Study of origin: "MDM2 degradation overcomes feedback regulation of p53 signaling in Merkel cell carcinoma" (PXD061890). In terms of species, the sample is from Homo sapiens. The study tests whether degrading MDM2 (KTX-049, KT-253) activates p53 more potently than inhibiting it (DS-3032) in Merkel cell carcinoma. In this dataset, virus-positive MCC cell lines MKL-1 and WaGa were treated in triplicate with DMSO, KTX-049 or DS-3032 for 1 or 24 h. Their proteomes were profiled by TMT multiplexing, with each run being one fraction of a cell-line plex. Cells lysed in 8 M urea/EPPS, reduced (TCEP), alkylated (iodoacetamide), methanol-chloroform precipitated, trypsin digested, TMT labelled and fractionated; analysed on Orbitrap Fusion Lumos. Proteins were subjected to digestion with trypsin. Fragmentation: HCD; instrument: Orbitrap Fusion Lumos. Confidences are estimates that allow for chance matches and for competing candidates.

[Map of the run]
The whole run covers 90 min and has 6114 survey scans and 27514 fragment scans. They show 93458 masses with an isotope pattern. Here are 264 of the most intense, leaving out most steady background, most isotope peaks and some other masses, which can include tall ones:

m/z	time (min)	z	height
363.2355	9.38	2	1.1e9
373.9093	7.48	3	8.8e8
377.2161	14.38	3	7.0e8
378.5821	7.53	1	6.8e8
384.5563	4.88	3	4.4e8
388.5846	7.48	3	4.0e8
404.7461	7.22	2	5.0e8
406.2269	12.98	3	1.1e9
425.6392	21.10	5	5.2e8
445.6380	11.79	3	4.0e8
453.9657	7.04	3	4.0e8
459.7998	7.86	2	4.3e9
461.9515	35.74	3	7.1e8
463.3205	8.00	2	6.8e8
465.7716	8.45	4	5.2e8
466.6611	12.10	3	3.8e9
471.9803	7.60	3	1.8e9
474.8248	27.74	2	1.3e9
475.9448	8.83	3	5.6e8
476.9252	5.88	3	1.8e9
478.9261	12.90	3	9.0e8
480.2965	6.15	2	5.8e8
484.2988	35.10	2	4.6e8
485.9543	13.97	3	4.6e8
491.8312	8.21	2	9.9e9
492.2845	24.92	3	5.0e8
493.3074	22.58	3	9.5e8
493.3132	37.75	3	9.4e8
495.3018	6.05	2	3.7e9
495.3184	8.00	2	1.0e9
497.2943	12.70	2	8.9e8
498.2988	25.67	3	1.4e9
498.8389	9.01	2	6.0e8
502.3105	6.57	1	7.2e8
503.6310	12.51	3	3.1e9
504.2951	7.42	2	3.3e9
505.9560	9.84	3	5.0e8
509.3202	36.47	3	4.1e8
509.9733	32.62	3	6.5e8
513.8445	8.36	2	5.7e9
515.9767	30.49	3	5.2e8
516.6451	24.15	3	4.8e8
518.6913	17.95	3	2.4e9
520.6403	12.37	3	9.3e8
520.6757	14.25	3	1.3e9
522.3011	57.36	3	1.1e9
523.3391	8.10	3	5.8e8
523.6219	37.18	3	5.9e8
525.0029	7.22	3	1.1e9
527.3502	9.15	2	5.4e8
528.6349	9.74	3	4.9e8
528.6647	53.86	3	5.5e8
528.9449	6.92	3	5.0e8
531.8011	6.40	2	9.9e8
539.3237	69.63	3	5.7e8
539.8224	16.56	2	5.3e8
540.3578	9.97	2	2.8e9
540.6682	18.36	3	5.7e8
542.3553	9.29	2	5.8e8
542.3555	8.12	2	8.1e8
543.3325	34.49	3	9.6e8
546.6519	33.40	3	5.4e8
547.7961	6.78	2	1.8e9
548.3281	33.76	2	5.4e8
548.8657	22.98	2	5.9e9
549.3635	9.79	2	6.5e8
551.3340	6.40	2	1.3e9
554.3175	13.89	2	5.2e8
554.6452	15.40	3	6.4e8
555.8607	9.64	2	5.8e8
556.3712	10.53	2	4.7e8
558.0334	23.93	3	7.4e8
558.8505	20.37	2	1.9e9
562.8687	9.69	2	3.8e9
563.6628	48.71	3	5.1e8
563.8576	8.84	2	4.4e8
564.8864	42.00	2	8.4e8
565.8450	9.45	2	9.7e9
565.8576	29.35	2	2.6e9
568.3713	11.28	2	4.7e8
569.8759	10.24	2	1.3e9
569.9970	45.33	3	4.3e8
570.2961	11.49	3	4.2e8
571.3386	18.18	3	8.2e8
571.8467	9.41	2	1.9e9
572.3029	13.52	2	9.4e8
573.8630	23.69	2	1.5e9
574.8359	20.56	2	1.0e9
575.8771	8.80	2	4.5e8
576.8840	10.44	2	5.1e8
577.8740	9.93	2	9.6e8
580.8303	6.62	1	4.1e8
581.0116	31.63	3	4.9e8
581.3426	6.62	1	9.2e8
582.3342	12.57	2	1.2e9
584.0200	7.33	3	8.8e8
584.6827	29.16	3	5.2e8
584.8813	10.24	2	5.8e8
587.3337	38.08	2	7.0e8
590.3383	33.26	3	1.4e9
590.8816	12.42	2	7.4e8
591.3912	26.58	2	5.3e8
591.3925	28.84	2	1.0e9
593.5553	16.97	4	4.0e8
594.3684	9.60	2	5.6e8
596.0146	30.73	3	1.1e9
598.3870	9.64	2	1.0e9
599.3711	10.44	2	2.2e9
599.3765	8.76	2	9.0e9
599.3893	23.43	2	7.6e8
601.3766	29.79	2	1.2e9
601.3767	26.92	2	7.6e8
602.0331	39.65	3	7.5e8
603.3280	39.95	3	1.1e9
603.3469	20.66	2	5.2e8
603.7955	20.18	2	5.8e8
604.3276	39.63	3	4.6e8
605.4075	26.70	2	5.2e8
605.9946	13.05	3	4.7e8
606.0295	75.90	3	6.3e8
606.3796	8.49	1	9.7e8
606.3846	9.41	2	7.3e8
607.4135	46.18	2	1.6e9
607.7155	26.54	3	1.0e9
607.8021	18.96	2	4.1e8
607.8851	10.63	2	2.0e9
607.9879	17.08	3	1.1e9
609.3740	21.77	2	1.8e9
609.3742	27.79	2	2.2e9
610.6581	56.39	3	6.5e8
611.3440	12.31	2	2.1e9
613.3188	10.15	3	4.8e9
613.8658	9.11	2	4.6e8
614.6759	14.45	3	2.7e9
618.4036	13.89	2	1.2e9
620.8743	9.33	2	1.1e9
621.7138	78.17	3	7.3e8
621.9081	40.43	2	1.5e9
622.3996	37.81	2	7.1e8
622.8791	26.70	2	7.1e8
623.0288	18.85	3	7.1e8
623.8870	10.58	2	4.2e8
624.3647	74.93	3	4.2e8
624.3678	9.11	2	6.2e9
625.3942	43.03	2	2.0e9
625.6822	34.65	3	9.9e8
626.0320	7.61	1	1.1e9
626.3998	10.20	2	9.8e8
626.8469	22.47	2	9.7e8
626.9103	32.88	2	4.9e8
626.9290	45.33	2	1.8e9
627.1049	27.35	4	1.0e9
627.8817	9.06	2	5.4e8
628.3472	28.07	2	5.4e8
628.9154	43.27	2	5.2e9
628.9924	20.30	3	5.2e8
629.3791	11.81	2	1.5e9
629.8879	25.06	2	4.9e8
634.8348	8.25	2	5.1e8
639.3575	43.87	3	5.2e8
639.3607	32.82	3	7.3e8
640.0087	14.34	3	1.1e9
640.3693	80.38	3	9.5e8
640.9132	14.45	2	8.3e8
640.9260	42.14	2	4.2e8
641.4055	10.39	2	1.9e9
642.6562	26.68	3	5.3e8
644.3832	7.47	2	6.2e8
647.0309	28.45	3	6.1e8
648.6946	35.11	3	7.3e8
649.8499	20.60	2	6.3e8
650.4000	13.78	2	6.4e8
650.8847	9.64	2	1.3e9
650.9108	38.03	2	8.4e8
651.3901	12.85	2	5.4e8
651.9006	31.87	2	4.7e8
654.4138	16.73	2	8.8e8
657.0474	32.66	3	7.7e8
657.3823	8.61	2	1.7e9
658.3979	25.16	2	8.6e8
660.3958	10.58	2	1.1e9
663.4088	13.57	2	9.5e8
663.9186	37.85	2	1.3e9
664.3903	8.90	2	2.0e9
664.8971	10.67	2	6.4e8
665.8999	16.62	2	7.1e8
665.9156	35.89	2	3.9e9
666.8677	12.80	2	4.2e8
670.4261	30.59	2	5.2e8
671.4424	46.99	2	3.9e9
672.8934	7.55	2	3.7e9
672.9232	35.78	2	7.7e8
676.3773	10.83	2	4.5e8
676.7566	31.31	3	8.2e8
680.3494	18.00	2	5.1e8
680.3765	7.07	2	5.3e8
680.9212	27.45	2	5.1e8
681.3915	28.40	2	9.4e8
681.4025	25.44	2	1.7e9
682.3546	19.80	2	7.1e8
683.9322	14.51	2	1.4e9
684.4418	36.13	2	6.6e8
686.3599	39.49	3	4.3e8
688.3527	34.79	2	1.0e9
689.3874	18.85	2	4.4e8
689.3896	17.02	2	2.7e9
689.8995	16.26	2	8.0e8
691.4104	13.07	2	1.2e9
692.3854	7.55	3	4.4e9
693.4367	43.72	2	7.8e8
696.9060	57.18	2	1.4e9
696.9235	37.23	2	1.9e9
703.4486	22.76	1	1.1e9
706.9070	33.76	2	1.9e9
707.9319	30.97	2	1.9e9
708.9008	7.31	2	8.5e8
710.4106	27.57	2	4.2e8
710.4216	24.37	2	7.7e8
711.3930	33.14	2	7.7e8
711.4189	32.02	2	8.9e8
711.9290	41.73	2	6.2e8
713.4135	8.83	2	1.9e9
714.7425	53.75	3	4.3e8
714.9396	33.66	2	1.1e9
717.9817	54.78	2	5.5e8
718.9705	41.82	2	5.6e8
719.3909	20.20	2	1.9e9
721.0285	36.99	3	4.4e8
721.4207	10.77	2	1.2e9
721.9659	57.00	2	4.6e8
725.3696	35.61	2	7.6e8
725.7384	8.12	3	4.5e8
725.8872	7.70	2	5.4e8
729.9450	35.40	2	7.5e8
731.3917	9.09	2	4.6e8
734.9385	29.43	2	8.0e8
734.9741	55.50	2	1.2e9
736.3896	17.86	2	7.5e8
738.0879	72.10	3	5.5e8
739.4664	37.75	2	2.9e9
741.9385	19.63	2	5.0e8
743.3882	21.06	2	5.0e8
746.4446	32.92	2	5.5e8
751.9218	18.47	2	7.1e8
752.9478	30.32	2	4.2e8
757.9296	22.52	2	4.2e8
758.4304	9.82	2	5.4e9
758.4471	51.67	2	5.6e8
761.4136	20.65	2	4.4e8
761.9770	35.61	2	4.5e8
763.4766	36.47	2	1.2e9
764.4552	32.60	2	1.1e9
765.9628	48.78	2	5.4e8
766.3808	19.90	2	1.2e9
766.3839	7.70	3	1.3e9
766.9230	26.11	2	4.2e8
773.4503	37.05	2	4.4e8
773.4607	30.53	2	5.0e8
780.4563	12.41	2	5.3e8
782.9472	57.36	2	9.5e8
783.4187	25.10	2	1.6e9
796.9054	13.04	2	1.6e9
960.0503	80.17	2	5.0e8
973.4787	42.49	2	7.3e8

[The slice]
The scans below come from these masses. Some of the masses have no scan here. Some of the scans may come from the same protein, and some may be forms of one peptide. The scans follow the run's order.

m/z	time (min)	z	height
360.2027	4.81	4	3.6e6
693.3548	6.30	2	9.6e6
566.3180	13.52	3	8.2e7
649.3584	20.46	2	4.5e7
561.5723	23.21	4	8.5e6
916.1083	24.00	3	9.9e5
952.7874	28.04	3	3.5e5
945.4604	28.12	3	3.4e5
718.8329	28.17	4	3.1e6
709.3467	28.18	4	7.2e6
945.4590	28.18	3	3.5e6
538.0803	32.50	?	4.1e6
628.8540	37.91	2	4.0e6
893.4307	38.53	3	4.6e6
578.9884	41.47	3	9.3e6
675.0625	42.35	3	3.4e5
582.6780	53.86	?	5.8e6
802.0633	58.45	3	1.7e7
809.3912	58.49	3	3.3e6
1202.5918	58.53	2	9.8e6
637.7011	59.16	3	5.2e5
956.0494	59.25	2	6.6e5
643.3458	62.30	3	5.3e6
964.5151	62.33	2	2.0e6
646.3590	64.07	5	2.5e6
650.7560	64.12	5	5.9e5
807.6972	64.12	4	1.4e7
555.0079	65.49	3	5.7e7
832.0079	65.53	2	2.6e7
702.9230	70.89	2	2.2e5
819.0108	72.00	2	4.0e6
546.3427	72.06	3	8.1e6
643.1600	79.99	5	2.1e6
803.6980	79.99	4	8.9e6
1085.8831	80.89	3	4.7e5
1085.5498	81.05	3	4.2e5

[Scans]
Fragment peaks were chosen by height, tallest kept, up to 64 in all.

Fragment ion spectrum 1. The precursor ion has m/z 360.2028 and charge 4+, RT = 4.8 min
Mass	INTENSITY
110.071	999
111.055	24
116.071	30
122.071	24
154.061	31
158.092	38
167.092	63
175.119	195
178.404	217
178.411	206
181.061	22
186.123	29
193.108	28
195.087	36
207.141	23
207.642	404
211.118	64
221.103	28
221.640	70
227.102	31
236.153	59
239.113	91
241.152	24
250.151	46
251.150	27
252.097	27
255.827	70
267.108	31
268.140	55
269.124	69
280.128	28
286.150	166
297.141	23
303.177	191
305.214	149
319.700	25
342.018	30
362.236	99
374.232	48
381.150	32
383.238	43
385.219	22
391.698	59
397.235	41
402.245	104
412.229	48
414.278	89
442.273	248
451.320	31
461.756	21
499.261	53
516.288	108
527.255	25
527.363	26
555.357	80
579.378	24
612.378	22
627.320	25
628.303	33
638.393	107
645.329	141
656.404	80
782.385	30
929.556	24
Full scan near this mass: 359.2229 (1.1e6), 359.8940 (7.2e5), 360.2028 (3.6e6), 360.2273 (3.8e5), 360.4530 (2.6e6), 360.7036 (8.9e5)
Proposed sequence: [+304.2071]-HLTHENVQR - 99%
Protein: Splicing factor 3A subunit 3 (SF3A3, Q12874)
Assignments:
175.119 → y1
303.177 → y2
402.245 → y3
516.288 → y4
645.329 → y5
782.385 → y6
391.698 → y6^2
442.273 → b1
221.640 → b1^2
555.357 → b2
656.404 → b3
397.235 → b4^2
461.756 → b5^2
158.092 → y1-NH3
286.150 → y2-NH3
385.219 → y3-NH3
499.261 → y4-NH3
627.320 → y5-H2O
628.303 → y5-NH3
638.393 → b3-H2O
319.700 → b3-H2O^2
414.278 → a1
527.363 → a2
211.118 → TH-CO internal
221.103 → TH-H2O internal
239.113 → TH internal
267.108 → HE internal
381.150 → HEN internal
110.071 → H immonium
305.214 → cleaved tag

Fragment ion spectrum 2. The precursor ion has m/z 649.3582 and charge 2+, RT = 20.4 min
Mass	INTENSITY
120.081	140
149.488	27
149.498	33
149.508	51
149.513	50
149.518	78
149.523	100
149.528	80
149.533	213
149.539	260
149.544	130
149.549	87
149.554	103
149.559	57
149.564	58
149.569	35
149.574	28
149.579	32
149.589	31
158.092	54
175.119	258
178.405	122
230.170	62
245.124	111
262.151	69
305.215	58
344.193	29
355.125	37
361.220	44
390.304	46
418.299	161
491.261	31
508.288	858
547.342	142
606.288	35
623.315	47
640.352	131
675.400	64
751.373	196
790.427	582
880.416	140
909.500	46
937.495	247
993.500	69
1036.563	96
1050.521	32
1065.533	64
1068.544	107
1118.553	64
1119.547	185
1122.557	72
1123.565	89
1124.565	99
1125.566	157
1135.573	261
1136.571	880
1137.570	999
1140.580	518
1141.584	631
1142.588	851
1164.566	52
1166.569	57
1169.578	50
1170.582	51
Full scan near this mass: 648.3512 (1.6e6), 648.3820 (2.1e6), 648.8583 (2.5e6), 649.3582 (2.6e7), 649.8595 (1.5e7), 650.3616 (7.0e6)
Proposed sequence: [+304.2071]-LEQDFVSR - 99%
Protein: DNA excision repair protein ERCC-1 (ERCC1, P07992)
Assignments:
175.119 → y1
262.151 → y2
361.220 → y3
508.288 → y4
623.315 → y5
751.373 → y6
880.416 → y7
418.299 → b1
547.342 → b2
675.400 → b3
790.427 → b4
937.495 → b5
1036.563 → b6
158.092 → y1-NH3
245.124 → y2-NH3
344.193 → y3-NH3
491.261 → y4-NH3
606.288 → y5-NH3
390.304 → a1
909.500 → a5
640.352 → parent-H2O^2
120.081 → F immonium
305.215 → cleaved tag

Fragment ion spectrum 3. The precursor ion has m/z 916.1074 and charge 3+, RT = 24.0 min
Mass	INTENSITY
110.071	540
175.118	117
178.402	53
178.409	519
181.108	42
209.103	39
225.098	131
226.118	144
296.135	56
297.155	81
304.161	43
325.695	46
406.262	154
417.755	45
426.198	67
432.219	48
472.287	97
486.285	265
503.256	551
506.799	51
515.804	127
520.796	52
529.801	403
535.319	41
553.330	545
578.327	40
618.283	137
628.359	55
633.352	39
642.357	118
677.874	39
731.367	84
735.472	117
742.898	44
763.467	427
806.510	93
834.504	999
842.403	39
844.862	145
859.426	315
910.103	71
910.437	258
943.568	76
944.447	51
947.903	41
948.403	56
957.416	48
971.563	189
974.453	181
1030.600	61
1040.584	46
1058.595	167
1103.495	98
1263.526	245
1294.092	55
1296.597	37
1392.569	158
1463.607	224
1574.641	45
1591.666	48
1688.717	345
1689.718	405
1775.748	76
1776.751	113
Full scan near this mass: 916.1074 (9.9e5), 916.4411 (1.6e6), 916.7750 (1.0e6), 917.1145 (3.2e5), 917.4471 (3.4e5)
Proposed sequence: [+304.2071]-TFPLAHSPQAEC[+57.0215]EDQLDAQER - 99%
Protein: KAT8 regulatory NSL complex subunit 1 (KANSL1, Q7Z3B3)
Assignments:
175.118 → y1
304.161 → y2
432.219 → y3
503.256 → y4
618.283 → y5
731.367 → y6
859.426 → y7
974.453 → y8
1103.495 → y9
1263.526 → y10
1392.569 → y11
1463.607 → y12
1591.666 → y13
1688.717 → y14
844.862 → y14^2
1775.748 → y15
406.262 → b1
553.330 → b2
763.467 → b4
834.504 → b5
971.563 → b6
486.285 → b6^2
1058.595 → b7
529.801 → b7^2
578.327 → b8^2
642.357 → b9^2
677.874 → b10^2
944.447 → b14^2
842.403 → y7-NH3
1574.641 → y13-NH3
947.903 → y16-H2O^2
948.403 → y16-NH3^2
535.319 → b2-H2O
1040.584 → b7-H2O
520.796 → b7-H2O^2
633.352 → b9-H2O^2
735.472 → a4
806.510 → a5
943.568 → a6
1030.600 → a7
910.103 → parent-H2O^3
910.437 → parent-NH3^3
181.108 → AH-CO internal
209.103 → AH internal
225.098 → HS internal
226.118 → PQ internal
296.135 → AHS internal
297.155 → PQA internal
426.198 → PQAE internal
110.071 → H immonium
1689.718 → y14 iso1
1776.751 → y15 iso1

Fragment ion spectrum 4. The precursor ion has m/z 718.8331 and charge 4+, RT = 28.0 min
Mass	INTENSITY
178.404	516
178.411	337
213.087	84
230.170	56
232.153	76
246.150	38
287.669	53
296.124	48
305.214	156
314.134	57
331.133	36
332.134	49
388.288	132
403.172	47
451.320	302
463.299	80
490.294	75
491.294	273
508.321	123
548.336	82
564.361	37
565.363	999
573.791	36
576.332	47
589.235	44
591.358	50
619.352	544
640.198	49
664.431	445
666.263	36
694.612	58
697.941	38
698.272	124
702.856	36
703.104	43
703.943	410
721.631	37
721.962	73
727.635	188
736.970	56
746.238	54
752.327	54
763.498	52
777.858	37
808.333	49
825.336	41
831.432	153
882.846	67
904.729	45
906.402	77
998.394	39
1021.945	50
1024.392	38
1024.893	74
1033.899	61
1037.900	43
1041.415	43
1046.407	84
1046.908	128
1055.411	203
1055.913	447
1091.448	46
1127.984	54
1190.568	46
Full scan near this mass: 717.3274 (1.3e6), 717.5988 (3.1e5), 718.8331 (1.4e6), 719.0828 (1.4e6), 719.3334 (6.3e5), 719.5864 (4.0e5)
Proposed sequence: [+304.2071]-WQPDTEEEYEDSSGNVVNK[+304.2071] with a calcium ion in place of two protons (+37.947 Da); the site is not settled - 90%
Protein: Splicing factor 3A subunit 3 (SF3A3, Q12874)
Assignments:
451.320 → y1
565.363 → y2
664.431 → y3
763.498 → y4
906.402 → y13^2
491.294 → b1
619.352 → b2
831.432 → b4
1190.568 → b7
548.336 → y2-NH3
463.299 → a1
591.358 → a2
296.124 → PDT-H2O internal
314.134 → PDT internal
305.214 → cleaved tag

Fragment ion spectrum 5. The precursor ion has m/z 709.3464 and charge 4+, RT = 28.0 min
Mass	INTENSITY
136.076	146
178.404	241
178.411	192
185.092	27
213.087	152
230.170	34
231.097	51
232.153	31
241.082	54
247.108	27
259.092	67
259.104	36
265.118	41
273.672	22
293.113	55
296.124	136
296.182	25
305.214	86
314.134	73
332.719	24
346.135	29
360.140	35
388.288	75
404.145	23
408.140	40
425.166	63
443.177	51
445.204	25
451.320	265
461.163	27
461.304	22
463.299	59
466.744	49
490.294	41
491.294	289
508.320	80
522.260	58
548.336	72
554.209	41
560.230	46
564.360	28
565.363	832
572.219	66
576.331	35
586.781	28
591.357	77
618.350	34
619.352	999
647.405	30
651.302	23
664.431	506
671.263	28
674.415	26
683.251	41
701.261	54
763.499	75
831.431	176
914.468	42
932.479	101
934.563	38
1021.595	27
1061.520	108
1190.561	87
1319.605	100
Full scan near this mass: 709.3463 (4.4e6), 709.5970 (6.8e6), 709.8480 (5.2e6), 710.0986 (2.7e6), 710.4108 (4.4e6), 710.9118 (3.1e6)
Compared with scan 4, the neutral mass is about 37.95 Da lighter. Recurring here: that scan's b1, b2, b4, b7, y1, y2, y3 and y4.
Proposed sequence: [+304.2071]-WQPDTEEEYEDSSGNVVNK[+304.2071] - 99%
Protein: Splicing factor 3A subunit 3 (SF3A3, Q12874)
Assignments:
451.320 → y1
565.363 → y2
664.431 → y3
332.719 → y3^2
763.499 → y4
934.563 → y6
1021.595 → y7
491.294 → b1
619.352 → b2
831.431 → b4
932.479 → b5
1061.520 → b6
1190.561 → b7
1319.605 → b8
548.336 → y2-NH3
647.405 → y3-NH3
914.468 → b5-H2O
463.299 → a1
591.357 → a2
185.092 → PD-CO internal
213.087 → PD internal
231.097 → TE internal
241.082 → EE-H2O internal
259.092 → EE internal
259.104 → SGN internal
265.118 → EY-CO internal
293.113 → EY internal
296.124 → PDT-H2O internal
314.134 → PDT internal
346.135 → SSGN internal
360.140 → TEE internal
408.140 → YED internal
443.177 → PDTE internal
572.219 → PDTEE internal
701.261 → PDTEEE internal
136.076 → Y immonium
305.214 → cleaved tag

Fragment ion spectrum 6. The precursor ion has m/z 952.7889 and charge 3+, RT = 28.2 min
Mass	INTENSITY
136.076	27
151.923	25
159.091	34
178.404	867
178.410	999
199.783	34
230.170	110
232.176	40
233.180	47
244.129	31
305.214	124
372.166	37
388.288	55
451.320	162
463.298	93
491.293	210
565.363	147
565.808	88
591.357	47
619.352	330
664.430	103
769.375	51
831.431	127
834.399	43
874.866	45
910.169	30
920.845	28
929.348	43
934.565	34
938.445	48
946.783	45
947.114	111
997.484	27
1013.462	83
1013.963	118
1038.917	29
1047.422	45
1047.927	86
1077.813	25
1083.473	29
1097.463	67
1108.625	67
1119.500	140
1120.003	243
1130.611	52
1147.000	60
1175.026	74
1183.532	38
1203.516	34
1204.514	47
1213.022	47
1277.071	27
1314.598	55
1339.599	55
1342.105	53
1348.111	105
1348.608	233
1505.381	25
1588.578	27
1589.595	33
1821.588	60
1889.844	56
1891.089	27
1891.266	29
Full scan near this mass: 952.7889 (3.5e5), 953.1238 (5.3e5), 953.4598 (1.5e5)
Relative to scan 5, the neutral mass is about 21.99 Da heavier. The peaks in common include that scan's b1, b2, b4, y1, y2, y3 and y6.
Proposed sequence: [+304.2071]-WQPDTEEEYEDSSGNVVNK[+304.2071] + a sodium ion in place of a proton (+21.982 Da) (site open) - 90%
Protein: Splicing factor 3A subunit 3 (SF3A3, Q12874)
Assignments:
451.320 → y1
565.363 → y2
664.430 → y3
934.565 → y6
1108.625 → y8
769.375 → y11^2
1013.462 → y15^2
1119.500 → y17^2
1183.532 → y18^2
491.293 → b1
619.352 → b2
831.431 → b4
1175.026 → y18-NH3^2
463.298 → a1
591.357 → a2
946.783 → parent-H2O^3
947.114 → parent-NH3^3
136.076 → Y immonium
159.091 → W immonium
305.214 → cleaved tag
1013.963 → y15^2 iso1
1120.003 → y17^2 iso1

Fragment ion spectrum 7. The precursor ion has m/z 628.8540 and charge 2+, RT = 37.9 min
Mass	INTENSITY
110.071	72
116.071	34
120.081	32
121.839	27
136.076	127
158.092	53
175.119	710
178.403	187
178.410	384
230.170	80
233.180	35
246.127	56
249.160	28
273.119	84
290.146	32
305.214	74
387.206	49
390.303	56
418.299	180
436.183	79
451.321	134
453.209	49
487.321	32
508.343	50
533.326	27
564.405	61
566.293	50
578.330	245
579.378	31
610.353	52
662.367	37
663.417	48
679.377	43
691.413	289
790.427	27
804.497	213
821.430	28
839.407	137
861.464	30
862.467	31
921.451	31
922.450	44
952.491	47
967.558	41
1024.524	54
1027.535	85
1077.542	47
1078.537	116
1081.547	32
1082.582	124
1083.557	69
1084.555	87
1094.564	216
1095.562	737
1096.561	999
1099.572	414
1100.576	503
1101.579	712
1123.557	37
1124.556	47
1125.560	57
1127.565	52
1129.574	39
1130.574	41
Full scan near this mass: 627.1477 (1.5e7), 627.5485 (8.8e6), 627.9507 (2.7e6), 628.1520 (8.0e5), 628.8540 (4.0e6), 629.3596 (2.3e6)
Proposed sequence: [+304.2071]-LC[+57.0215]ILYDR - 99%
Protein: Alpha-1-antiproteinase (SERPINA1, P34955, Bos taurus), a common contaminant
Assignments:
175.119 → y1
290.146 → y2
453.209 → y3
566.293 → y4
679.377 → y5
839.407 → y6
418.299 → b1
578.330 → b2
691.413 → b3
804.497 → b4
967.558 → b5
1082.582 → b6
158.092 → y1-NH3
273.119 → y2-NH3
436.183 → y3-NH3
390.303 → a1
663.417 → a3
387.206 → C[+57.0215]IL internal
136.076 → Y immonium
305.214 → cleaved tag

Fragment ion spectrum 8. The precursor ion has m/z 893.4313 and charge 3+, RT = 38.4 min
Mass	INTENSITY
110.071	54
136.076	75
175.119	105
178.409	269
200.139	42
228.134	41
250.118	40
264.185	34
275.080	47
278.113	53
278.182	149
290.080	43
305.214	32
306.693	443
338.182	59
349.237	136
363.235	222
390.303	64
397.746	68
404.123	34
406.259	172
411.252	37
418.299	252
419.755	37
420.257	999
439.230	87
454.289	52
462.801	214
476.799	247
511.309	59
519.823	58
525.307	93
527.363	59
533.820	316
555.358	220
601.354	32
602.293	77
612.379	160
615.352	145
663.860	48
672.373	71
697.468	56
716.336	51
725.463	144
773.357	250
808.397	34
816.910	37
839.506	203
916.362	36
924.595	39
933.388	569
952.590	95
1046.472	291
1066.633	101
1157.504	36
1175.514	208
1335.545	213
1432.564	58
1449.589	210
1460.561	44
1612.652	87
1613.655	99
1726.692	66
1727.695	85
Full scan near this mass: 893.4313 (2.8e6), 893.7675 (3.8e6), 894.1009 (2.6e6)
Proposed sequence: [+304.2071]-LHGLNINYNC[+57.0215]EIC[+57.0215]GNYTYR - 99%
Protein: Splicing factor 3A subunit 3 (SF3A3, Q12874)
Assignments:
175.119 → y1
338.182 → y2
439.230 → y3
602.293 → y4
716.336 → y5
773.357 → y6
933.388 → y7
1046.472 → y8
1175.514 → y9
1335.545 → y10
1449.589 → y11
1612.652 → y12
1726.692 → y13
418.299 → b1
555.358 → b2
278.182 → b2^2
612.379 → b3
306.693 → b3^2
725.463 → b4
363.235 → b4^2
839.506 → b5
420.257 → b5^2
952.590 → b6
476.799 → b6^2
1066.633 → b7
533.820 → b7^2
615.352 → b8^2
672.373 → b9^2
816.910 → b11^2
916.362 → y7-NH3
1157.504 → y9-H2O
1432.564 → y11-NH3
411.252 → b5-H2O^2
525.307 → b7-NH3^2
663.860 → b9-NH3^2
808.397 → b11-NH3^2
390.303 → a1
527.363 → a2
697.468 → a4
924.595 → a6
200.139 → LN-CO internal
228.134 → LN internal
250.118 → NY-CO internal
275.080 → NC[+57.0215] internal
278.113 → NY internal
290.080 → C[+57.0215]E internal
404.123 → NC[+57.0215]E internal
110.071 → H immonium
136.076 → Y immonium
305.214 → cleaved tag
1613.655 → y12 iso1
1727.695 → y13 iso1

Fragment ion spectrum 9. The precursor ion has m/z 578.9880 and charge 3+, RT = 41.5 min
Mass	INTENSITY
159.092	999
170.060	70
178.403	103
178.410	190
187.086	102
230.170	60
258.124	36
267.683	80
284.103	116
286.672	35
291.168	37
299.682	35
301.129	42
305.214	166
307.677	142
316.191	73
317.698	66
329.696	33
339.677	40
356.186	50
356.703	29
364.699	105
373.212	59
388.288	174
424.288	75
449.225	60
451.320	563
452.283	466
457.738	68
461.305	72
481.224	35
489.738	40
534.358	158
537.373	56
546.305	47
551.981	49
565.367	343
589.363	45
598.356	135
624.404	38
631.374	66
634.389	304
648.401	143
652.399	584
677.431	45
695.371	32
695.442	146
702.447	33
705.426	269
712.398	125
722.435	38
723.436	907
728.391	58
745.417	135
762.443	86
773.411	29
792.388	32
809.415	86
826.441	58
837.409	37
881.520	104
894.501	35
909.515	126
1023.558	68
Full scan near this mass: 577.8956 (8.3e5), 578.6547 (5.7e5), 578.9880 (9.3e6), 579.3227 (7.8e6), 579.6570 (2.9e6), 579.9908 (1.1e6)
Proposed sequence: [+304.2071]-FISAWNNM[+15.9949]K[+304.2071] - 99%
Protein: Cysteine protease ATG4C (ATG4C, Q96DT6)
Assignments:
451.320 → y1
598.356 → y2
299.682 → y2^2
712.398 → y3
356.703 → y3^2
826.441 → y4
452.283 → b1
565.367 → b2
652.399 → b3
723.436 → b4
909.515 → b5
1023.558 → b6
534.358 → y2-CH4SO
267.683 → y2-CH4SO^2
291.168 → y2-NH3^2
648.401 → y3-CH4SO
695.371 → y3-NH3
762.443 → y4-CH4SO
809.415 → y4-NH3
634.389 → b3-H2O
705.426 → b4-H2O
424.288 → a1
537.373 → a2
624.404 → a3
695.442 → a4
881.520 → a5
258.124 → AW internal
301.129 → WN internal
159.092 → W immonium
305.214 → cleaved tag

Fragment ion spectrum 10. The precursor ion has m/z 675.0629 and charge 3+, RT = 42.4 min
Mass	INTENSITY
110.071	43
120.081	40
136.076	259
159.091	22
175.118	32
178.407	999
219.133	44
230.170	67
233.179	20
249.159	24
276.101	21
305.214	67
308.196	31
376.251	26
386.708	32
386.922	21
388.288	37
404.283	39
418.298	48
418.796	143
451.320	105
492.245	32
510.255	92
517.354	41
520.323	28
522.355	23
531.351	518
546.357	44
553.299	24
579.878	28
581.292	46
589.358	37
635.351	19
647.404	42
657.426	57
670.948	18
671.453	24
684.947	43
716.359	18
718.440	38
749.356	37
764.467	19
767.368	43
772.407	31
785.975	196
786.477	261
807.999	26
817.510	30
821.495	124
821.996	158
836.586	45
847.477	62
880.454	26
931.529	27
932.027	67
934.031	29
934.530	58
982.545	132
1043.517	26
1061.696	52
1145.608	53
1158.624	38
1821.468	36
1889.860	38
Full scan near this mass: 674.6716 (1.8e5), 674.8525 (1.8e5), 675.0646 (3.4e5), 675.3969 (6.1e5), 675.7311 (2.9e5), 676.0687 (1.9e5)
Proposed sequence: [+304.2071]-VK[+304.2071]PQPPLSDAYLS - 99%
Protein: Large proline-rich protein BAG6 (BAG6, P46379)
Assignments:
219.133 → y2
404.283 → b1
836.586 → b2
418.796 → b2^2
1061.696 → b4
531.351 → b4^2
579.878 → b5^2
684.947 → b7^2
785.975 → b9^2
821.495 → b10^2
308.196 → PPL internal
510.255 → PPLSD internal
581.292 → PPLSDA internal
136.076 → Y immonium
305.214 → cleaved tag
786.477 → b9^2 iso1
821.996 → b10^2 iso1

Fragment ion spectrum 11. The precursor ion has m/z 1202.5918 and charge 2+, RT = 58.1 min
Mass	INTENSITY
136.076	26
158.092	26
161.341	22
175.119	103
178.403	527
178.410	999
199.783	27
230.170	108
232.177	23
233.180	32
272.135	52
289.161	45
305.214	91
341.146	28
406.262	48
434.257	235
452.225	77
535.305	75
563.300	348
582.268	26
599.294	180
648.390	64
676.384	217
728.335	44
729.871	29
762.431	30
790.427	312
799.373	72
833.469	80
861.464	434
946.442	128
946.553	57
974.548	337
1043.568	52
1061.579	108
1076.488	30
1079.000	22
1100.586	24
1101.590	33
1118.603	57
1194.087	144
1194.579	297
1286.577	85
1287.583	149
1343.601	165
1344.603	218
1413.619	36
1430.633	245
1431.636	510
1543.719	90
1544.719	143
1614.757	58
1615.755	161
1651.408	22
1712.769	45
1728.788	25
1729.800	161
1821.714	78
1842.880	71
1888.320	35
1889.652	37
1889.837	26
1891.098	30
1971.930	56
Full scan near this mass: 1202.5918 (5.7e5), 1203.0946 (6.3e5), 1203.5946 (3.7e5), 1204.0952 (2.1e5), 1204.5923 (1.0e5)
Proposed sequence: [+304.2071]-EELNAISGPNEFAEFYNR - 99%
Protein: Splicing factor 3A subunit 3 (SF3A3, Q12874)
Assignments:
175.119 → y1
289.161 → y2
452.225 → y3
599.294 → y4
728.335 → y5
799.373 → y6
946.442 → y7
1286.577 → y10
1343.601 → y11
1430.633 → y12
1543.719 → y13
1614.757 → y14
1728.788 → y15
434.257 → b1
563.300 → b2
676.384 → b3
790.427 → b4
861.464 → b5
974.548 → b6
1061.579 → b7
1118.603 → b8
158.092 → y1-NH3
272.135 → y2-NH3
582.268 → y4-NH3
1413.619 → y12-NH3
1043.568 → b7-H2O
1100.586 → b8-H2O
406.262 → a1
535.305 → a2
648.390 → a3
762.431 → a4
833.469 → a5
946.553 → a6
1194.087 → parent-NH3^2
341.146 → PNE internal
136.076 → Y immonium
305.214 → cleaved tag
1101.590 → b8-H2O iso1
1194.579 → parent-NH3^2 iso1
1344.603 → y11 iso1
1544.719 → y13 iso1

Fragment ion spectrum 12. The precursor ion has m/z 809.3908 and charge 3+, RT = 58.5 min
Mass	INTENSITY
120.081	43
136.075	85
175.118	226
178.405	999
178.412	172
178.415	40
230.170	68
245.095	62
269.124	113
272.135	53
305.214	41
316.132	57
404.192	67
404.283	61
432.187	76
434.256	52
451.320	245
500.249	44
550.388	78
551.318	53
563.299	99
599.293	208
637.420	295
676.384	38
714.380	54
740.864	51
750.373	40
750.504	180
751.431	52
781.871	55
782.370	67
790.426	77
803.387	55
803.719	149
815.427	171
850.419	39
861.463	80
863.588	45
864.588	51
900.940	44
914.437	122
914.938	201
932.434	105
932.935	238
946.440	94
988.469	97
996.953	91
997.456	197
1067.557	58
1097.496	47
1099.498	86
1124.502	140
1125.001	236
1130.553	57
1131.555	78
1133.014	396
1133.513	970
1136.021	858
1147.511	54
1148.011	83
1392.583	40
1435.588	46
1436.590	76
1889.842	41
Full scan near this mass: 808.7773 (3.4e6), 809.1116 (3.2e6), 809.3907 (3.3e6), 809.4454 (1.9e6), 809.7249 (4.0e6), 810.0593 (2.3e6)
Proposed sequence: [+304.2071]-EELNAISGPNEFAEFYNR with a sodium ion in place of a proton (+21.982 Da); the site is not settled - 40% / something else - 60%
Protein: Splicing factor 3A subunit 3 (SF3A3, Q12874), if the peptide is right
Assignments:
175.118 → y1
599.293 → y4
946.440 → y7
932.434 → y16^2
996.953 → y17^2
434.256 → b1
563.299 → b2
676.384 → b3
790.426 → b4
861.463 → b5
272.135 → y2-NH3
1435.588 → y12-NH3
803.387 → parent-H2O^3
803.719 → parent-NH3^3
120.081 → F immonium
136.075 → Y immonium
305.214 → cleaved tag
997.456 → y17^2 iso1
1436.590 → y12-NH3 iso1

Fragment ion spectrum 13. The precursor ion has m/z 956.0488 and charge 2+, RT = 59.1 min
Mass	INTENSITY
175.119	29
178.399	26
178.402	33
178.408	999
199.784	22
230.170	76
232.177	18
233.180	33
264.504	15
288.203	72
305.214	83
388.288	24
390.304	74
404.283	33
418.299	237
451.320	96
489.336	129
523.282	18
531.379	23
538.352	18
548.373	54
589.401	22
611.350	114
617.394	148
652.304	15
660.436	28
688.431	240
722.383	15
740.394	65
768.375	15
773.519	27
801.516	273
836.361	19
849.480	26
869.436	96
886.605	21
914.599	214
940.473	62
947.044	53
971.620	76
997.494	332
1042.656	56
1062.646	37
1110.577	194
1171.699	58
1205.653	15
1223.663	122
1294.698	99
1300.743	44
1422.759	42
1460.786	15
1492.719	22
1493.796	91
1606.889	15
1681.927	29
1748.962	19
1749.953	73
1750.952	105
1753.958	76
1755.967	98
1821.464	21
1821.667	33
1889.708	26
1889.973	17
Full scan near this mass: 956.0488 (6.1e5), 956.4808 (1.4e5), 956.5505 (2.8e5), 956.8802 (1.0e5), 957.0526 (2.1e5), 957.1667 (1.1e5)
Proposed sequence: [+304.2071]-LAQALLGAEEC[+57.0215]K[+304.2071] - 99%
Protein: Voltage-gated inwardly rectifying potassium channel KCNH6 (KCNH6, Q9H252)
Assignments:
451.320 → y1
611.350 → y2
740.394 → y3
869.436 → y4
940.473 → y5
997.494 → y6
1110.577 → y7
1223.663 → y8
1294.698 → y9
1422.759 → y10
1493.796 → y11
418.299 → b1
489.336 → b2
617.394 → b3
688.431 → b4
801.516 → b5
914.599 → b6
971.620 → b7
1042.656 → b8
1171.699 → b9
1300.743 → b10
1460.786 → b11
722.383 → y3-H2O
1205.653 → y8-H2O
390.304 → a1
589.401 → a3
660.436 → a4
773.519 → a5
886.605 → a6
947.044 → parent-H2O^2
305.214 → cleaved tag

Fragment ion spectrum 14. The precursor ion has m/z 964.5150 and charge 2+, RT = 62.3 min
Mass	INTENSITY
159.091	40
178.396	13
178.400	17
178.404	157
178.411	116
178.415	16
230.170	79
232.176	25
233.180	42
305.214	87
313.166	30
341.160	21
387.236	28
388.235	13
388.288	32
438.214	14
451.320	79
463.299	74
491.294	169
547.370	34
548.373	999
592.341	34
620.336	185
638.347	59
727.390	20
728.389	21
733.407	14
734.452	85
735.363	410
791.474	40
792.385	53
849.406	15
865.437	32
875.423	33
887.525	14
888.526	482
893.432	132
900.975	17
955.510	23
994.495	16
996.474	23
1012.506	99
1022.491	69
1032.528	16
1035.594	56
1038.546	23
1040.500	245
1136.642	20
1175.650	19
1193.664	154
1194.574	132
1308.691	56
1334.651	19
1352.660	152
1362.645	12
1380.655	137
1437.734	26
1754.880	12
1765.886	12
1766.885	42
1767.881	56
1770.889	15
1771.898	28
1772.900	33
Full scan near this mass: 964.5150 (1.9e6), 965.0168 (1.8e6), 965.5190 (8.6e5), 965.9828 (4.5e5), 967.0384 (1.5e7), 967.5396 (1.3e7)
Proposed sequence: [+304.2071]-WEN[+0.9840]GTFPGWPK[+304.2071] - 99%
Protein: Splicing factor 3A subunit 3 (SF3A3, Q12874)
Assignments:
451.320 → y1
548.373 → y2
734.452 → y3
791.474 → y4
888.526 → y5
1035.594 → y6
1136.642 → y7
1193.664 → y8
1308.691 → y9
1437.734 → y10
491.294 → b1
620.336 → b2
735.363 → b3
792.385 → b4
893.432 → b5
1040.500 → b6
1194.574 → b8
1380.655 → b9
1175.650 → y8-H2O
875.423 → b5-H2O
1022.491 → b6-H2O
1362.645 → b9-H2O
463.299 → a1
592.341 → a2
865.437 → a5
1012.506 → a6
1352.660 → a9
955.510 → parent-H2O^2
341.160 → PGW internal
438.214 → PGWP internal
159.091 → W immonium
305.214 → cleaved tag

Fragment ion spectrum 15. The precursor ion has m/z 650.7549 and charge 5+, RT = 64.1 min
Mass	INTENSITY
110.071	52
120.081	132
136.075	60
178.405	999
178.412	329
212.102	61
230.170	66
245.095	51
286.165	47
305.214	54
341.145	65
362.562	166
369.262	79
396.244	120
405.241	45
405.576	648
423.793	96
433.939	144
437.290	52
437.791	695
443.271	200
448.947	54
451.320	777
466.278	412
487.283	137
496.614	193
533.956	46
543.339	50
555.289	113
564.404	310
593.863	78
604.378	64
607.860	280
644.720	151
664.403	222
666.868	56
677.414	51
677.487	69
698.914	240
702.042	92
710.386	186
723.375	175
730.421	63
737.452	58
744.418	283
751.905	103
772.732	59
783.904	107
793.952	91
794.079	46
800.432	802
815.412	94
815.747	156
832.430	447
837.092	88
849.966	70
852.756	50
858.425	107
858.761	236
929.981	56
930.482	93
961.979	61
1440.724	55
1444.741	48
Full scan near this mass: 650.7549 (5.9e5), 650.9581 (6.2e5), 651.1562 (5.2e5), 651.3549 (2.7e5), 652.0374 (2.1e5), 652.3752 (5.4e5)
Proposed sequence: [+304.2071]-K[+304.2071]HPNEIC[+57.0215]VPM[+15.9949]SVEFEELLK[+304.2071] plus a sodium ion in place of a proton (+21.982 Da), site not determined - 90%
Protein: Splicing factor 3A subunit 3 (SF3A3, Q12874)
Assignments:
451.320 → y1
564.404 → y2
677.487 → y3
666.868 → y8^2
710.386 → y9^2
783.904 → y10^2
832.430 → y11^2
961.979 → y13^2
369.262 → b1^2
437.791 → b2^2
543.339 → b4^2
362.562 → b4^3
607.860 → b5^2
405.576 → b5^3
664.403 → b6^2
443.271 → b6^3
744.418 → b7^2
496.614 → b7^3
793.952 → b8^2
815.412 → b15^3
858.425 → b16^3
751.905 → y10-CH4SO^2
800.432 → y11-CH4SO^2
929.981 → y13-CH4SO^2
212.102 → PN internal
245.095 → PM[+15.9949] internal
341.145 → PNE internal
110.071 → H immonium
120.081 → F immonium
305.214 → cleaved tag
815.747 → b15^3 iso1
858.761 → b16^3 iso1
930.482 → y13-CH4SO^2 iso1

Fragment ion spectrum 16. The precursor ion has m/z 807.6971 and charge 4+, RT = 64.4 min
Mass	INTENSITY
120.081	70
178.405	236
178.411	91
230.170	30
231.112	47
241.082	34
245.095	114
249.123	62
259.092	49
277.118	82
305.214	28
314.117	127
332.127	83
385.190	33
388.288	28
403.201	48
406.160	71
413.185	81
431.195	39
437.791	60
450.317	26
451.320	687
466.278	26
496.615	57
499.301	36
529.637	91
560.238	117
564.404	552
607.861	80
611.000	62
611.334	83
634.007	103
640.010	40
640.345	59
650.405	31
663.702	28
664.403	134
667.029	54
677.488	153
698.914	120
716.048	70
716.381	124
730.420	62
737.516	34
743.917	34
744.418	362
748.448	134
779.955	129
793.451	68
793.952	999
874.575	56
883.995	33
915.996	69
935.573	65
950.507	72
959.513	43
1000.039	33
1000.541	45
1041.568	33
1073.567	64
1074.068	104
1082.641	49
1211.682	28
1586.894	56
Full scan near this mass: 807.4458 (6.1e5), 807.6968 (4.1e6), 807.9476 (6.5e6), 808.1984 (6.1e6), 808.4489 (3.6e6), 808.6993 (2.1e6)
Against scan 15, the neutral mass is about 21.98 Da lighter. The peaks in common include scan 15's b5^2, b6^2, b7^2, b7^3, b8^2, y1, y2 and y3.
Proposed sequence: [+304.2071]-K[+304.2071]HPNEIC[+57.0215]VPM[+15.9949]SVEFEELLK[+304.2071] - 99%
Protein: Splicing factor 3A subunit 3 (SF3A3, Q12874)
Assignments:
451.320 → y1
564.404 → y2
677.488 → y3
935.573 → y5
1082.641 → y6
1211.682 → y7
737.516 → b1
874.575 → b2
437.791 → b2^2
607.861 → b5^2
664.403 → b6^2
744.418 → b7^2
496.615 → b7^3
1586.894 → b8
793.952 → b8^2
529.637 → b8^3
915.996 → b10^2
611.000 → b10^3
959.513 → b11^2
640.010 → b11^3
1073.567 → b13^2
716.048 → b13^3
950.507 → b11-H2O^2
1000.039 → b12-H2O^2
1000.541 → b12-NH3^2
241.082 → EE-H2O internal
245.095 → PM[+15.9949] internal
249.123 → EF-CO internal
259.092 → EE internal
277.118 → EF internal
314.117 → PM[+15.9949]S-H2O internal
332.127 → PM[+15.9949]S internal
406.160 → EFE internal
431.195 → VPM[+15.9949]S internal
560.238 → PM[+15.9949]SVE internal
120.081 → F immonium
305.214 → cleaved tag
611.334 → b10^3 iso1
640.345 → b11^3 iso1
716.381 → b13^3 iso1
1074.068 → b13^2 iso1

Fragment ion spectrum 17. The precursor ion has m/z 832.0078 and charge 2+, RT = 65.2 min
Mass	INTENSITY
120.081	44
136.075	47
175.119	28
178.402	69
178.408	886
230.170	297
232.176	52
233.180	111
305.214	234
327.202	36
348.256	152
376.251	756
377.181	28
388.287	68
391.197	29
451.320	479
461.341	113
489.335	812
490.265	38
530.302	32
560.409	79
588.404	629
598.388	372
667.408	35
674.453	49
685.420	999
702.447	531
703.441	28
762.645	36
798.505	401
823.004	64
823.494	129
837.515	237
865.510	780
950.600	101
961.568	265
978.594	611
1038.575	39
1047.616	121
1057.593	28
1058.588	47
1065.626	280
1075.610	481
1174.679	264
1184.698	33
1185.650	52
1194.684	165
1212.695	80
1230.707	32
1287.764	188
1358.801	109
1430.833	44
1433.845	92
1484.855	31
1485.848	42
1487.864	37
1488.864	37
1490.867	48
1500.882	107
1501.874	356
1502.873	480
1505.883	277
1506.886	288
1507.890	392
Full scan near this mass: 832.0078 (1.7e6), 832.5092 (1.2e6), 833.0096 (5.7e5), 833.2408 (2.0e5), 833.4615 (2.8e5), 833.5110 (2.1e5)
Proposed sequence: [+304.2071]-ALVNYISFK[+304.2071] - 99%
Protein: Alpha-1-antiproteinase (SERPINA1, P34955, Bos taurus), a common contaminant
Assignments:
451.320 → y1
598.388 → y2
685.420 → y3
798.505 → y4
961.568 → y5
1075.610 → y6
1174.679 → y7
1287.764 → y8
376.251 → b1
489.335 → b2
588.404 → b3
702.447 → b4
865.510 → b5
978.594 → b6
1065.626 → b7
1212.695 → b8
667.408 → y3-H2O
1057.593 → y6-H2O
1058.588 → y6-NH3
1047.616 → b7-H2O
1194.684 → b8-H2O
348.256 → a1
461.341 → a2
560.409 → a3
674.453 → a4
837.515 → a5
950.600 → a6
1184.698 → a8
823.004 → parent-H2O^2
823.494 → parent-NH3^2
327.202 → LVN internal
377.181 → VNY internal
391.197 → NYI internal
490.265 → LVNY internal
120.081 → F immonium
136.075 → Y immonium
305.214 → cleaved tag

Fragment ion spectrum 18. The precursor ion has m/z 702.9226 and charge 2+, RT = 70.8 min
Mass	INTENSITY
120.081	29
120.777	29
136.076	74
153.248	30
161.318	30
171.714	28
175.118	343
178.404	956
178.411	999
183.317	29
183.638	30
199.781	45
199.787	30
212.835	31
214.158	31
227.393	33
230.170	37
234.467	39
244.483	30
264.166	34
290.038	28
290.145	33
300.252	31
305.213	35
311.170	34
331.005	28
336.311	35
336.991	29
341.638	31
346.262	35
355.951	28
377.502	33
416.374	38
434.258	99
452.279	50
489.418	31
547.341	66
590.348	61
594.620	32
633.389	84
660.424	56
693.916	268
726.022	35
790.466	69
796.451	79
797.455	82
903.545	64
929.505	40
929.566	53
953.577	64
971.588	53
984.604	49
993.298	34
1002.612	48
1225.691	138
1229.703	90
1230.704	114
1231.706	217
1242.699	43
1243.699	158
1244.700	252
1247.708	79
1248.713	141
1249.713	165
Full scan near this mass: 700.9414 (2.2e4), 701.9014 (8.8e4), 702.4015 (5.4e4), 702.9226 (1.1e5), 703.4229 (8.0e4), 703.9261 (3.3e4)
Proposed sequence: unidentified

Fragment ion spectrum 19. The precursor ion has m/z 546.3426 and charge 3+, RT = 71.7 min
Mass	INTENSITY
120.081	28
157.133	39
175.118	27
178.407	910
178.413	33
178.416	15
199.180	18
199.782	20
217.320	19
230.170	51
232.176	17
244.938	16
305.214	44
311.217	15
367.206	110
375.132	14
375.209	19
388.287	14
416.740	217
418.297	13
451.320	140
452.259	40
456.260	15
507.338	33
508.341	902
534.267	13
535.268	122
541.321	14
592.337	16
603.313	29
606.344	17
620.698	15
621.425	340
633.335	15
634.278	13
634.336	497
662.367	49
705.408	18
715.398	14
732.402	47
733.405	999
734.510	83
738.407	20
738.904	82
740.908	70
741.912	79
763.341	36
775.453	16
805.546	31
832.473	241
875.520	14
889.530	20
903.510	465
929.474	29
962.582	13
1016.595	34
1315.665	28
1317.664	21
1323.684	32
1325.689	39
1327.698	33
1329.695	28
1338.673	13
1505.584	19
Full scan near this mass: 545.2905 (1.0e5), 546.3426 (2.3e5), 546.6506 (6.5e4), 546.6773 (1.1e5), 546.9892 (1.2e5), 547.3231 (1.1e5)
Proposed sequence: [+304.2071]-DDVVVAILGK[+304.2071] - 99%
Protein: Voltage-gated inwardly rectifying potassium channel KCNH6 (KCNH6, Q9H252)
Assignments:
451.320 → y1
508.341 → y2
621.425 → y3
311.217 → y3^2
734.510 → y4
805.546 → y5
535.268 → b2
634.336 → b3
733.405 → b4
832.473 → b5
903.510 → b6
1016.595 → b7
715.398 → b4-H2O
606.344 → a3
705.408 → a4
875.520 → a6
305.214 → cleaved tag

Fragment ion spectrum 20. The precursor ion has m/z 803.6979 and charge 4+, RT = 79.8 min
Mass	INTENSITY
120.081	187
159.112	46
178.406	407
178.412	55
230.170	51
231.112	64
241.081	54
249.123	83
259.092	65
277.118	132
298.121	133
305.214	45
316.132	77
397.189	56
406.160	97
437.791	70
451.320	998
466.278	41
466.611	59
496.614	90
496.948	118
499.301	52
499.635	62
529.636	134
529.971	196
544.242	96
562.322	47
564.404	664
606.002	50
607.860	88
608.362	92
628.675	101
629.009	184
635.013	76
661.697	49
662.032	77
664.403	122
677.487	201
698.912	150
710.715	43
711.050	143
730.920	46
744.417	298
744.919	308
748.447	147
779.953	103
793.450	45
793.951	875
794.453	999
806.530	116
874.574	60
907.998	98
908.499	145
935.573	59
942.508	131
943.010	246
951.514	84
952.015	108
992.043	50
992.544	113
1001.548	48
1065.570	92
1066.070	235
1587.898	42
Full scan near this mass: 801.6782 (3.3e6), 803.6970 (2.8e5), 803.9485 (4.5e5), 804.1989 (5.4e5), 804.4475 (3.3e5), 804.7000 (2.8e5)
Compared with scan 16, this peptide measures about 16.00 Da lighter. The peaks in common include that scan's b7^2, b7^3, b8^2, b8^3, y1, y2, y3 and y5. Moved by the same mass, divided by the ion's charge: scan 16's b10^2 to 907.998, b11^2 to 951.514, b13^2 to 1065.570, b13^3 to 710.715.
Proposed sequence: [+304.2071]-K[+304.2071]HPNEIC[+57.0215]VPMSVEFEELLK[+304.2071] - 99%
Protein: Splicing factor 3A subunit 3 (SF3A3, Q12874)
Assignments:
451.320 → y1
564.404 → y2
677.487 → y3
806.530 → y4
935.573 → y5
874.574 → b2
437.791 → b2^2
607.860 → b5^2
664.403 → b6^2
744.417 → b7^2
496.614 → b7^3
793.951 → b8^2
529.636 → b8^3
907.998 → b10^2
951.514 → b11^2
1065.570 → b13^2
710.715 → b13^3
942.508 → b11-H2O^2
992.043 → b12-H2O^2
992.544 → b12-NH3^2
241.081 → EE-H2O internal
249.123 → EF-CO internal
259.092 → EE internal
277.118 → EF internal
298.121 → PMS-H2O internal
316.132 → PMS internal
406.160 → EFE internal
544.242 → PMSVE internal
120.081 → F immonium
305.214 → cleaved tag
496.948 → b7^3 iso1
529.971 → b8^3 iso1
608.362 → b5^2 iso1
744.919 → b7^2 iso1
794.453 → b8^2 iso1
908.499 → b10^2 iso1
943.010 → b11-H2O^2 iso1
952.015 → b11^2 iso1

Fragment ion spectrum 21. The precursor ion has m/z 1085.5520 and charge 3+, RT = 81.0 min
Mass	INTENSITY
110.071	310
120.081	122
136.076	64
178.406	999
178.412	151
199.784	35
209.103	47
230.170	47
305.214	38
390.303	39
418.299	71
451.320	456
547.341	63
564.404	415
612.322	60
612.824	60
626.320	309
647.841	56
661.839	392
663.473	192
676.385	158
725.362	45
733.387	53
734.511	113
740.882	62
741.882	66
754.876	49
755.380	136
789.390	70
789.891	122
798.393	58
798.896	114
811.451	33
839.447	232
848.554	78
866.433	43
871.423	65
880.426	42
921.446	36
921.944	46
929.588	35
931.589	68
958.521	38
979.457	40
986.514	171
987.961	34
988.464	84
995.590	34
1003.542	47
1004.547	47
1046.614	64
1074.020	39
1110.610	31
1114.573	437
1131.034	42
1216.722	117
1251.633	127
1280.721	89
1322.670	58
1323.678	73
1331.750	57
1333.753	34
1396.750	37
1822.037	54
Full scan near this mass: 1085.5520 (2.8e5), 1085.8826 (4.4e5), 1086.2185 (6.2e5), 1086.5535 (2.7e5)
Proposed sequence: [+304.2071]-LEEYFQHAWSYTN[+0.9840]GIDM[+15.9949]NAVLK[+304.2071] - 90%
Protein: Voltage-gated inwardly rectifying potassium channel KCNH6 (KCNH6, Q9H252) (or a close relative)
Assignments:
451.320 → y1
564.404 → y2
663.473 → y3
734.511 → y4
848.554 → y5
995.590 → y6
1110.610 → y7
1280.721 → y9
418.299 → b1
547.341 → b2
676.385 → b3
839.447 → b4
986.514 → b5
1114.573 → b6
1251.633 → b7
626.320 → b7^2
1322.670 → b8
661.839 → b8^2
754.876 → b9^2
798.393 → b10^2
987.961 → b13^2
931.589 → y6-CH4SO
1046.614 → y7-CH4SO
1216.722 → y9-CH4SO
1331.750 → y10-CH4SO
789.390 → b10-H2O^2
921.446 → b12-H2O^2
921.944 → b12-NH3^2
979.457 → b13-NH3^2
390.303 → a1
811.451 → a4
958.521 → a5
209.103 → HA internal
110.071 → H immonium
120.081 → F immonium
136.076 → Y immonium
305.214 → cleaved tag
789.891 → b10-H2O^2 iso1
1323.678 → b8 iso1

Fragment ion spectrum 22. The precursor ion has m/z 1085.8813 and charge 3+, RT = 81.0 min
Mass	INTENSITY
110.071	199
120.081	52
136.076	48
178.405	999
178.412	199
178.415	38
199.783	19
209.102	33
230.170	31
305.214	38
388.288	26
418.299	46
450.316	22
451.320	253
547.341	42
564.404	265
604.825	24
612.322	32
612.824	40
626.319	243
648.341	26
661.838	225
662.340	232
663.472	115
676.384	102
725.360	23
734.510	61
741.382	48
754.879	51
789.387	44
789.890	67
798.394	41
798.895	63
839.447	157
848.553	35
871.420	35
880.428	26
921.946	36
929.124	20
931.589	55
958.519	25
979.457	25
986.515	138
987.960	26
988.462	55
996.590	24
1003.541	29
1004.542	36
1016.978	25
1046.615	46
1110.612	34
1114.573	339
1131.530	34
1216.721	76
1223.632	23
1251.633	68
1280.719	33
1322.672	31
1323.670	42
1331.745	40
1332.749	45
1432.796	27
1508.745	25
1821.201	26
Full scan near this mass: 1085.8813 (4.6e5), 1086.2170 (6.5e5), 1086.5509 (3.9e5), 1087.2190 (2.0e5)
Proposed sequence: [+304.2071]-LEEYFQHAWSYTN[+0.9840]GIDM[+15.9949]NAVLK[+304.2071] picked at isotope +1 - 90%
Protein: Voltage-gated inwardly rectifying potassium channel KCNH6 (KCNH6, Q9H252) (or a close relative)
Assignments:
451.320 → y1
564.404 → y2
663.472 → y3
734.510 → y4
848.553 → y5
1110.612 → y7
1280.719 → y9
418.299 → b1
547.341 → b2
676.384 → b3
839.447 → b4
986.515 → b5
1114.573 → b6
1251.633 → b7
626.319 → b7^2
1322.672 → b8
661.838 → b8^2
1508.745 → b9
754.879 → b9^2
798.394 → b10^2
987.960 → b13^2
931.589 → y6-CH4SO
1046.615 → y7-CH4SO
1216.721 → y9-CH4SO
1331.745 → y10-CH4SO
1432.796 → y11-CH4SO
789.387 → b10-H2O^2
871.420 → b11-NH3^2
979.457 → b13-NH3^2
958.519 → a5
1223.632 → a7
209.102 → HA internal
110.071 → H immonium
120.081 → F immonium
136.076 → Y immonium
305.214 → cleaved tag
662.340 → b8^2 iso1
789.890 → b10-H2O^2 iso1
798.895 → b10^2 iso1
988.462 → b13^2 iso1
1323.670 → b8 iso1
1332.749 → y10-CH4SO iso1

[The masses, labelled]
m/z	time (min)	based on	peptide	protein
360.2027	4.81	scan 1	[+304.2071]-HLTHENVQR	SF3A3
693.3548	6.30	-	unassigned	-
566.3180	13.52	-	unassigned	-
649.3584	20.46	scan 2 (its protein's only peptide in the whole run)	[+304.2071]-LEQDFVSR	ERCC1 (rests on one peptide)
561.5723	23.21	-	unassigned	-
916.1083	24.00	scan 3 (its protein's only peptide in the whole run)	[+304.2071]-TFPLAHSPQAEC[+57.0215]EDQLDAQER	KANSL1 (rests on one peptide)
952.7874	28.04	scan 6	[+304.2071]-WQPDTEEEYEDSSGNVVNK[+304.2071] + a sodium ion in place of a proton (+21.982 Da) (site open)	SF3A3
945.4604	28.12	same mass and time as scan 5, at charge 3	[+304.2071]-WQPDTEEEYEDSSGNVVNK[+304.2071]	SF3A3
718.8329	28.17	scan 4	[+304.2071]-WQPDTEEEYEDSSGNVVNK[+304.2071] plus a calcium ion in place of two protons (+37.947 Da), site not determined	SF3A3
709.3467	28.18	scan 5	[+304.2071]-WQPDTEEEYEDSSGNVVNK[+304.2071]	SF3A3
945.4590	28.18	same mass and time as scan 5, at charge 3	[+304.2071]-WQPDTEEEYEDSSGNVVNK[+304.2071]	SF3A3
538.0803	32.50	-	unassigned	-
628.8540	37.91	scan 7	[+304.2071]-LC[+57.0215]ILYDR	SERPINA1 of Bos taurus, a contaminant
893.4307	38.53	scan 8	[+304.2071]-LHGLNINYNC[+57.0215]EIC[+57.0215]GNYTYR	SF3A3
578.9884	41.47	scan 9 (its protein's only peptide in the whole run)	[+304.2071]-FISAWNNM[+15.9949]K[+304.2071]	ATG4C (rests on one peptide)
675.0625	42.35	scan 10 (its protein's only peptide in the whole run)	[+304.2071]-VK[+304.2071]PQPPLSDAYLS	BAG6 (rests on one peptide)
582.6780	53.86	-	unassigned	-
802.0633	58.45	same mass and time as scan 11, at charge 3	[+304.2071]-EELNAISGPNEFAEFYNR	SF3A3
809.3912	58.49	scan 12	[+304.2071]-EELNAISGPNEFAEFYNR + a sodium ion in place of a proton (+21.982 Da) (site open) (only a guess)	SF3A3, if the peptide is right
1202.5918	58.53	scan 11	[+304.2071]-EELNAISGPNEFAEFYNR	SF3A3
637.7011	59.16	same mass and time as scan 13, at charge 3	[+304.2071]-LAQALLGAEEC[+57.0215]K[+304.2071]	KCNH6
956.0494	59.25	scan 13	[+304.2071]-LAQALLGAEEC[+57.0215]K[+304.2071]	KCNH6
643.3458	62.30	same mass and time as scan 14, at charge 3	[+304.2071]-WEN[+0.9840]GTFPGWPK[+304.2071]	SF3A3
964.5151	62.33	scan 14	[+304.2071]-WEN[+0.9840]GTFPGWPK[+304.2071]	SF3A3
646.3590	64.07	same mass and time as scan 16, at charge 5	[+304.2071]-K[+304.2071]HPNEIC[+57.0215]VPM[+15.9949]SVEFEELLK[+304.2071]	SF3A3
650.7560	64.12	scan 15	[+304.2071]-K[+304.2071]HPNEIC[+57.0215]VPM[+15.9949]SVEFEELLK[+304.2071] plus a sodium ion in place of a proton (+21.982 Da), site not determined	SF3A3
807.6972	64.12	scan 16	[+304.2071]-K[+304.2071]HPNEIC[+57.0215]VPM[+15.9949]SVEFEELLK[+304.2071]	SF3A3
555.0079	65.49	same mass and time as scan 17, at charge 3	[+304.2071]-ALVNYISFK[+304.2071]	SERPINA1 of Bos taurus, a contaminant
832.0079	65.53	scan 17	[+304.2071]-ALVNYISFK[+304.2071]	SERPINA1 of Bos taurus, a contaminant
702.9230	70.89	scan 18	unassigned	-
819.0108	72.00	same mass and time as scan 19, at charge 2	[+304.2071]-DDVVVAILGK[+304.2071]	KCNH6
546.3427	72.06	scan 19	[+304.2071]-DDVVVAILGK[+304.2071]	KCNH6
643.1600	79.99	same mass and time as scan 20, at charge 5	[+304.2071]-K[+304.2071]HPNEIC[+57.0215]VPMSVEFEELLK[+304.2071]	SF3A3
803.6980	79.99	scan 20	[+304.2071]-K[+304.2071]HPNEIC[+57.0215]VPMSVEFEELLK[+304.2071]	SF3A3
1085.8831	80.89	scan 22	[+304.2071]-LEEYFQHAWSYTN[+0.9840]GIDM[+15.9949]NAVLK[+304.2071] picked at isotope +1	KCNH6 (or a close relative)
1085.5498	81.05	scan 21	[+304.2071]-LEEYFQHAWSYTN[+0.9840]GIDM[+15.9949]NAVLK[+304.2071]	KCNH6 (or a close relative)

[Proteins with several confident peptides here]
- Scans 1, 4, 5, 6, 8, 11, 14, 15, 16 and 20: 6 peptides of Splicing factor 3A subunit 3 (SF3A3, Q12874). These scans cover residues 70-87, 97-115, 221-231, 339-347, 399-417 and 471-489 of its 501 residues. Scan 12 may belong here too.
- Scans 7 and 17: 2 peptides of Alpha-1-antiproteinase (SERPINA1, P34955, Bos taurus), a common contaminant. These scans cover residues 205-213 and 393-399 of its 416 residues.
- Scans 13, 19, 21 and 22: 3 peptides of Voltage-gated inwardly rectifying potassium channel KCNH6 (KCNH6, Q9H252). These scans cover residues 82-93, 549-570 and 644-653 of its 958 residues. 1 of the peptides could also come from a close relative.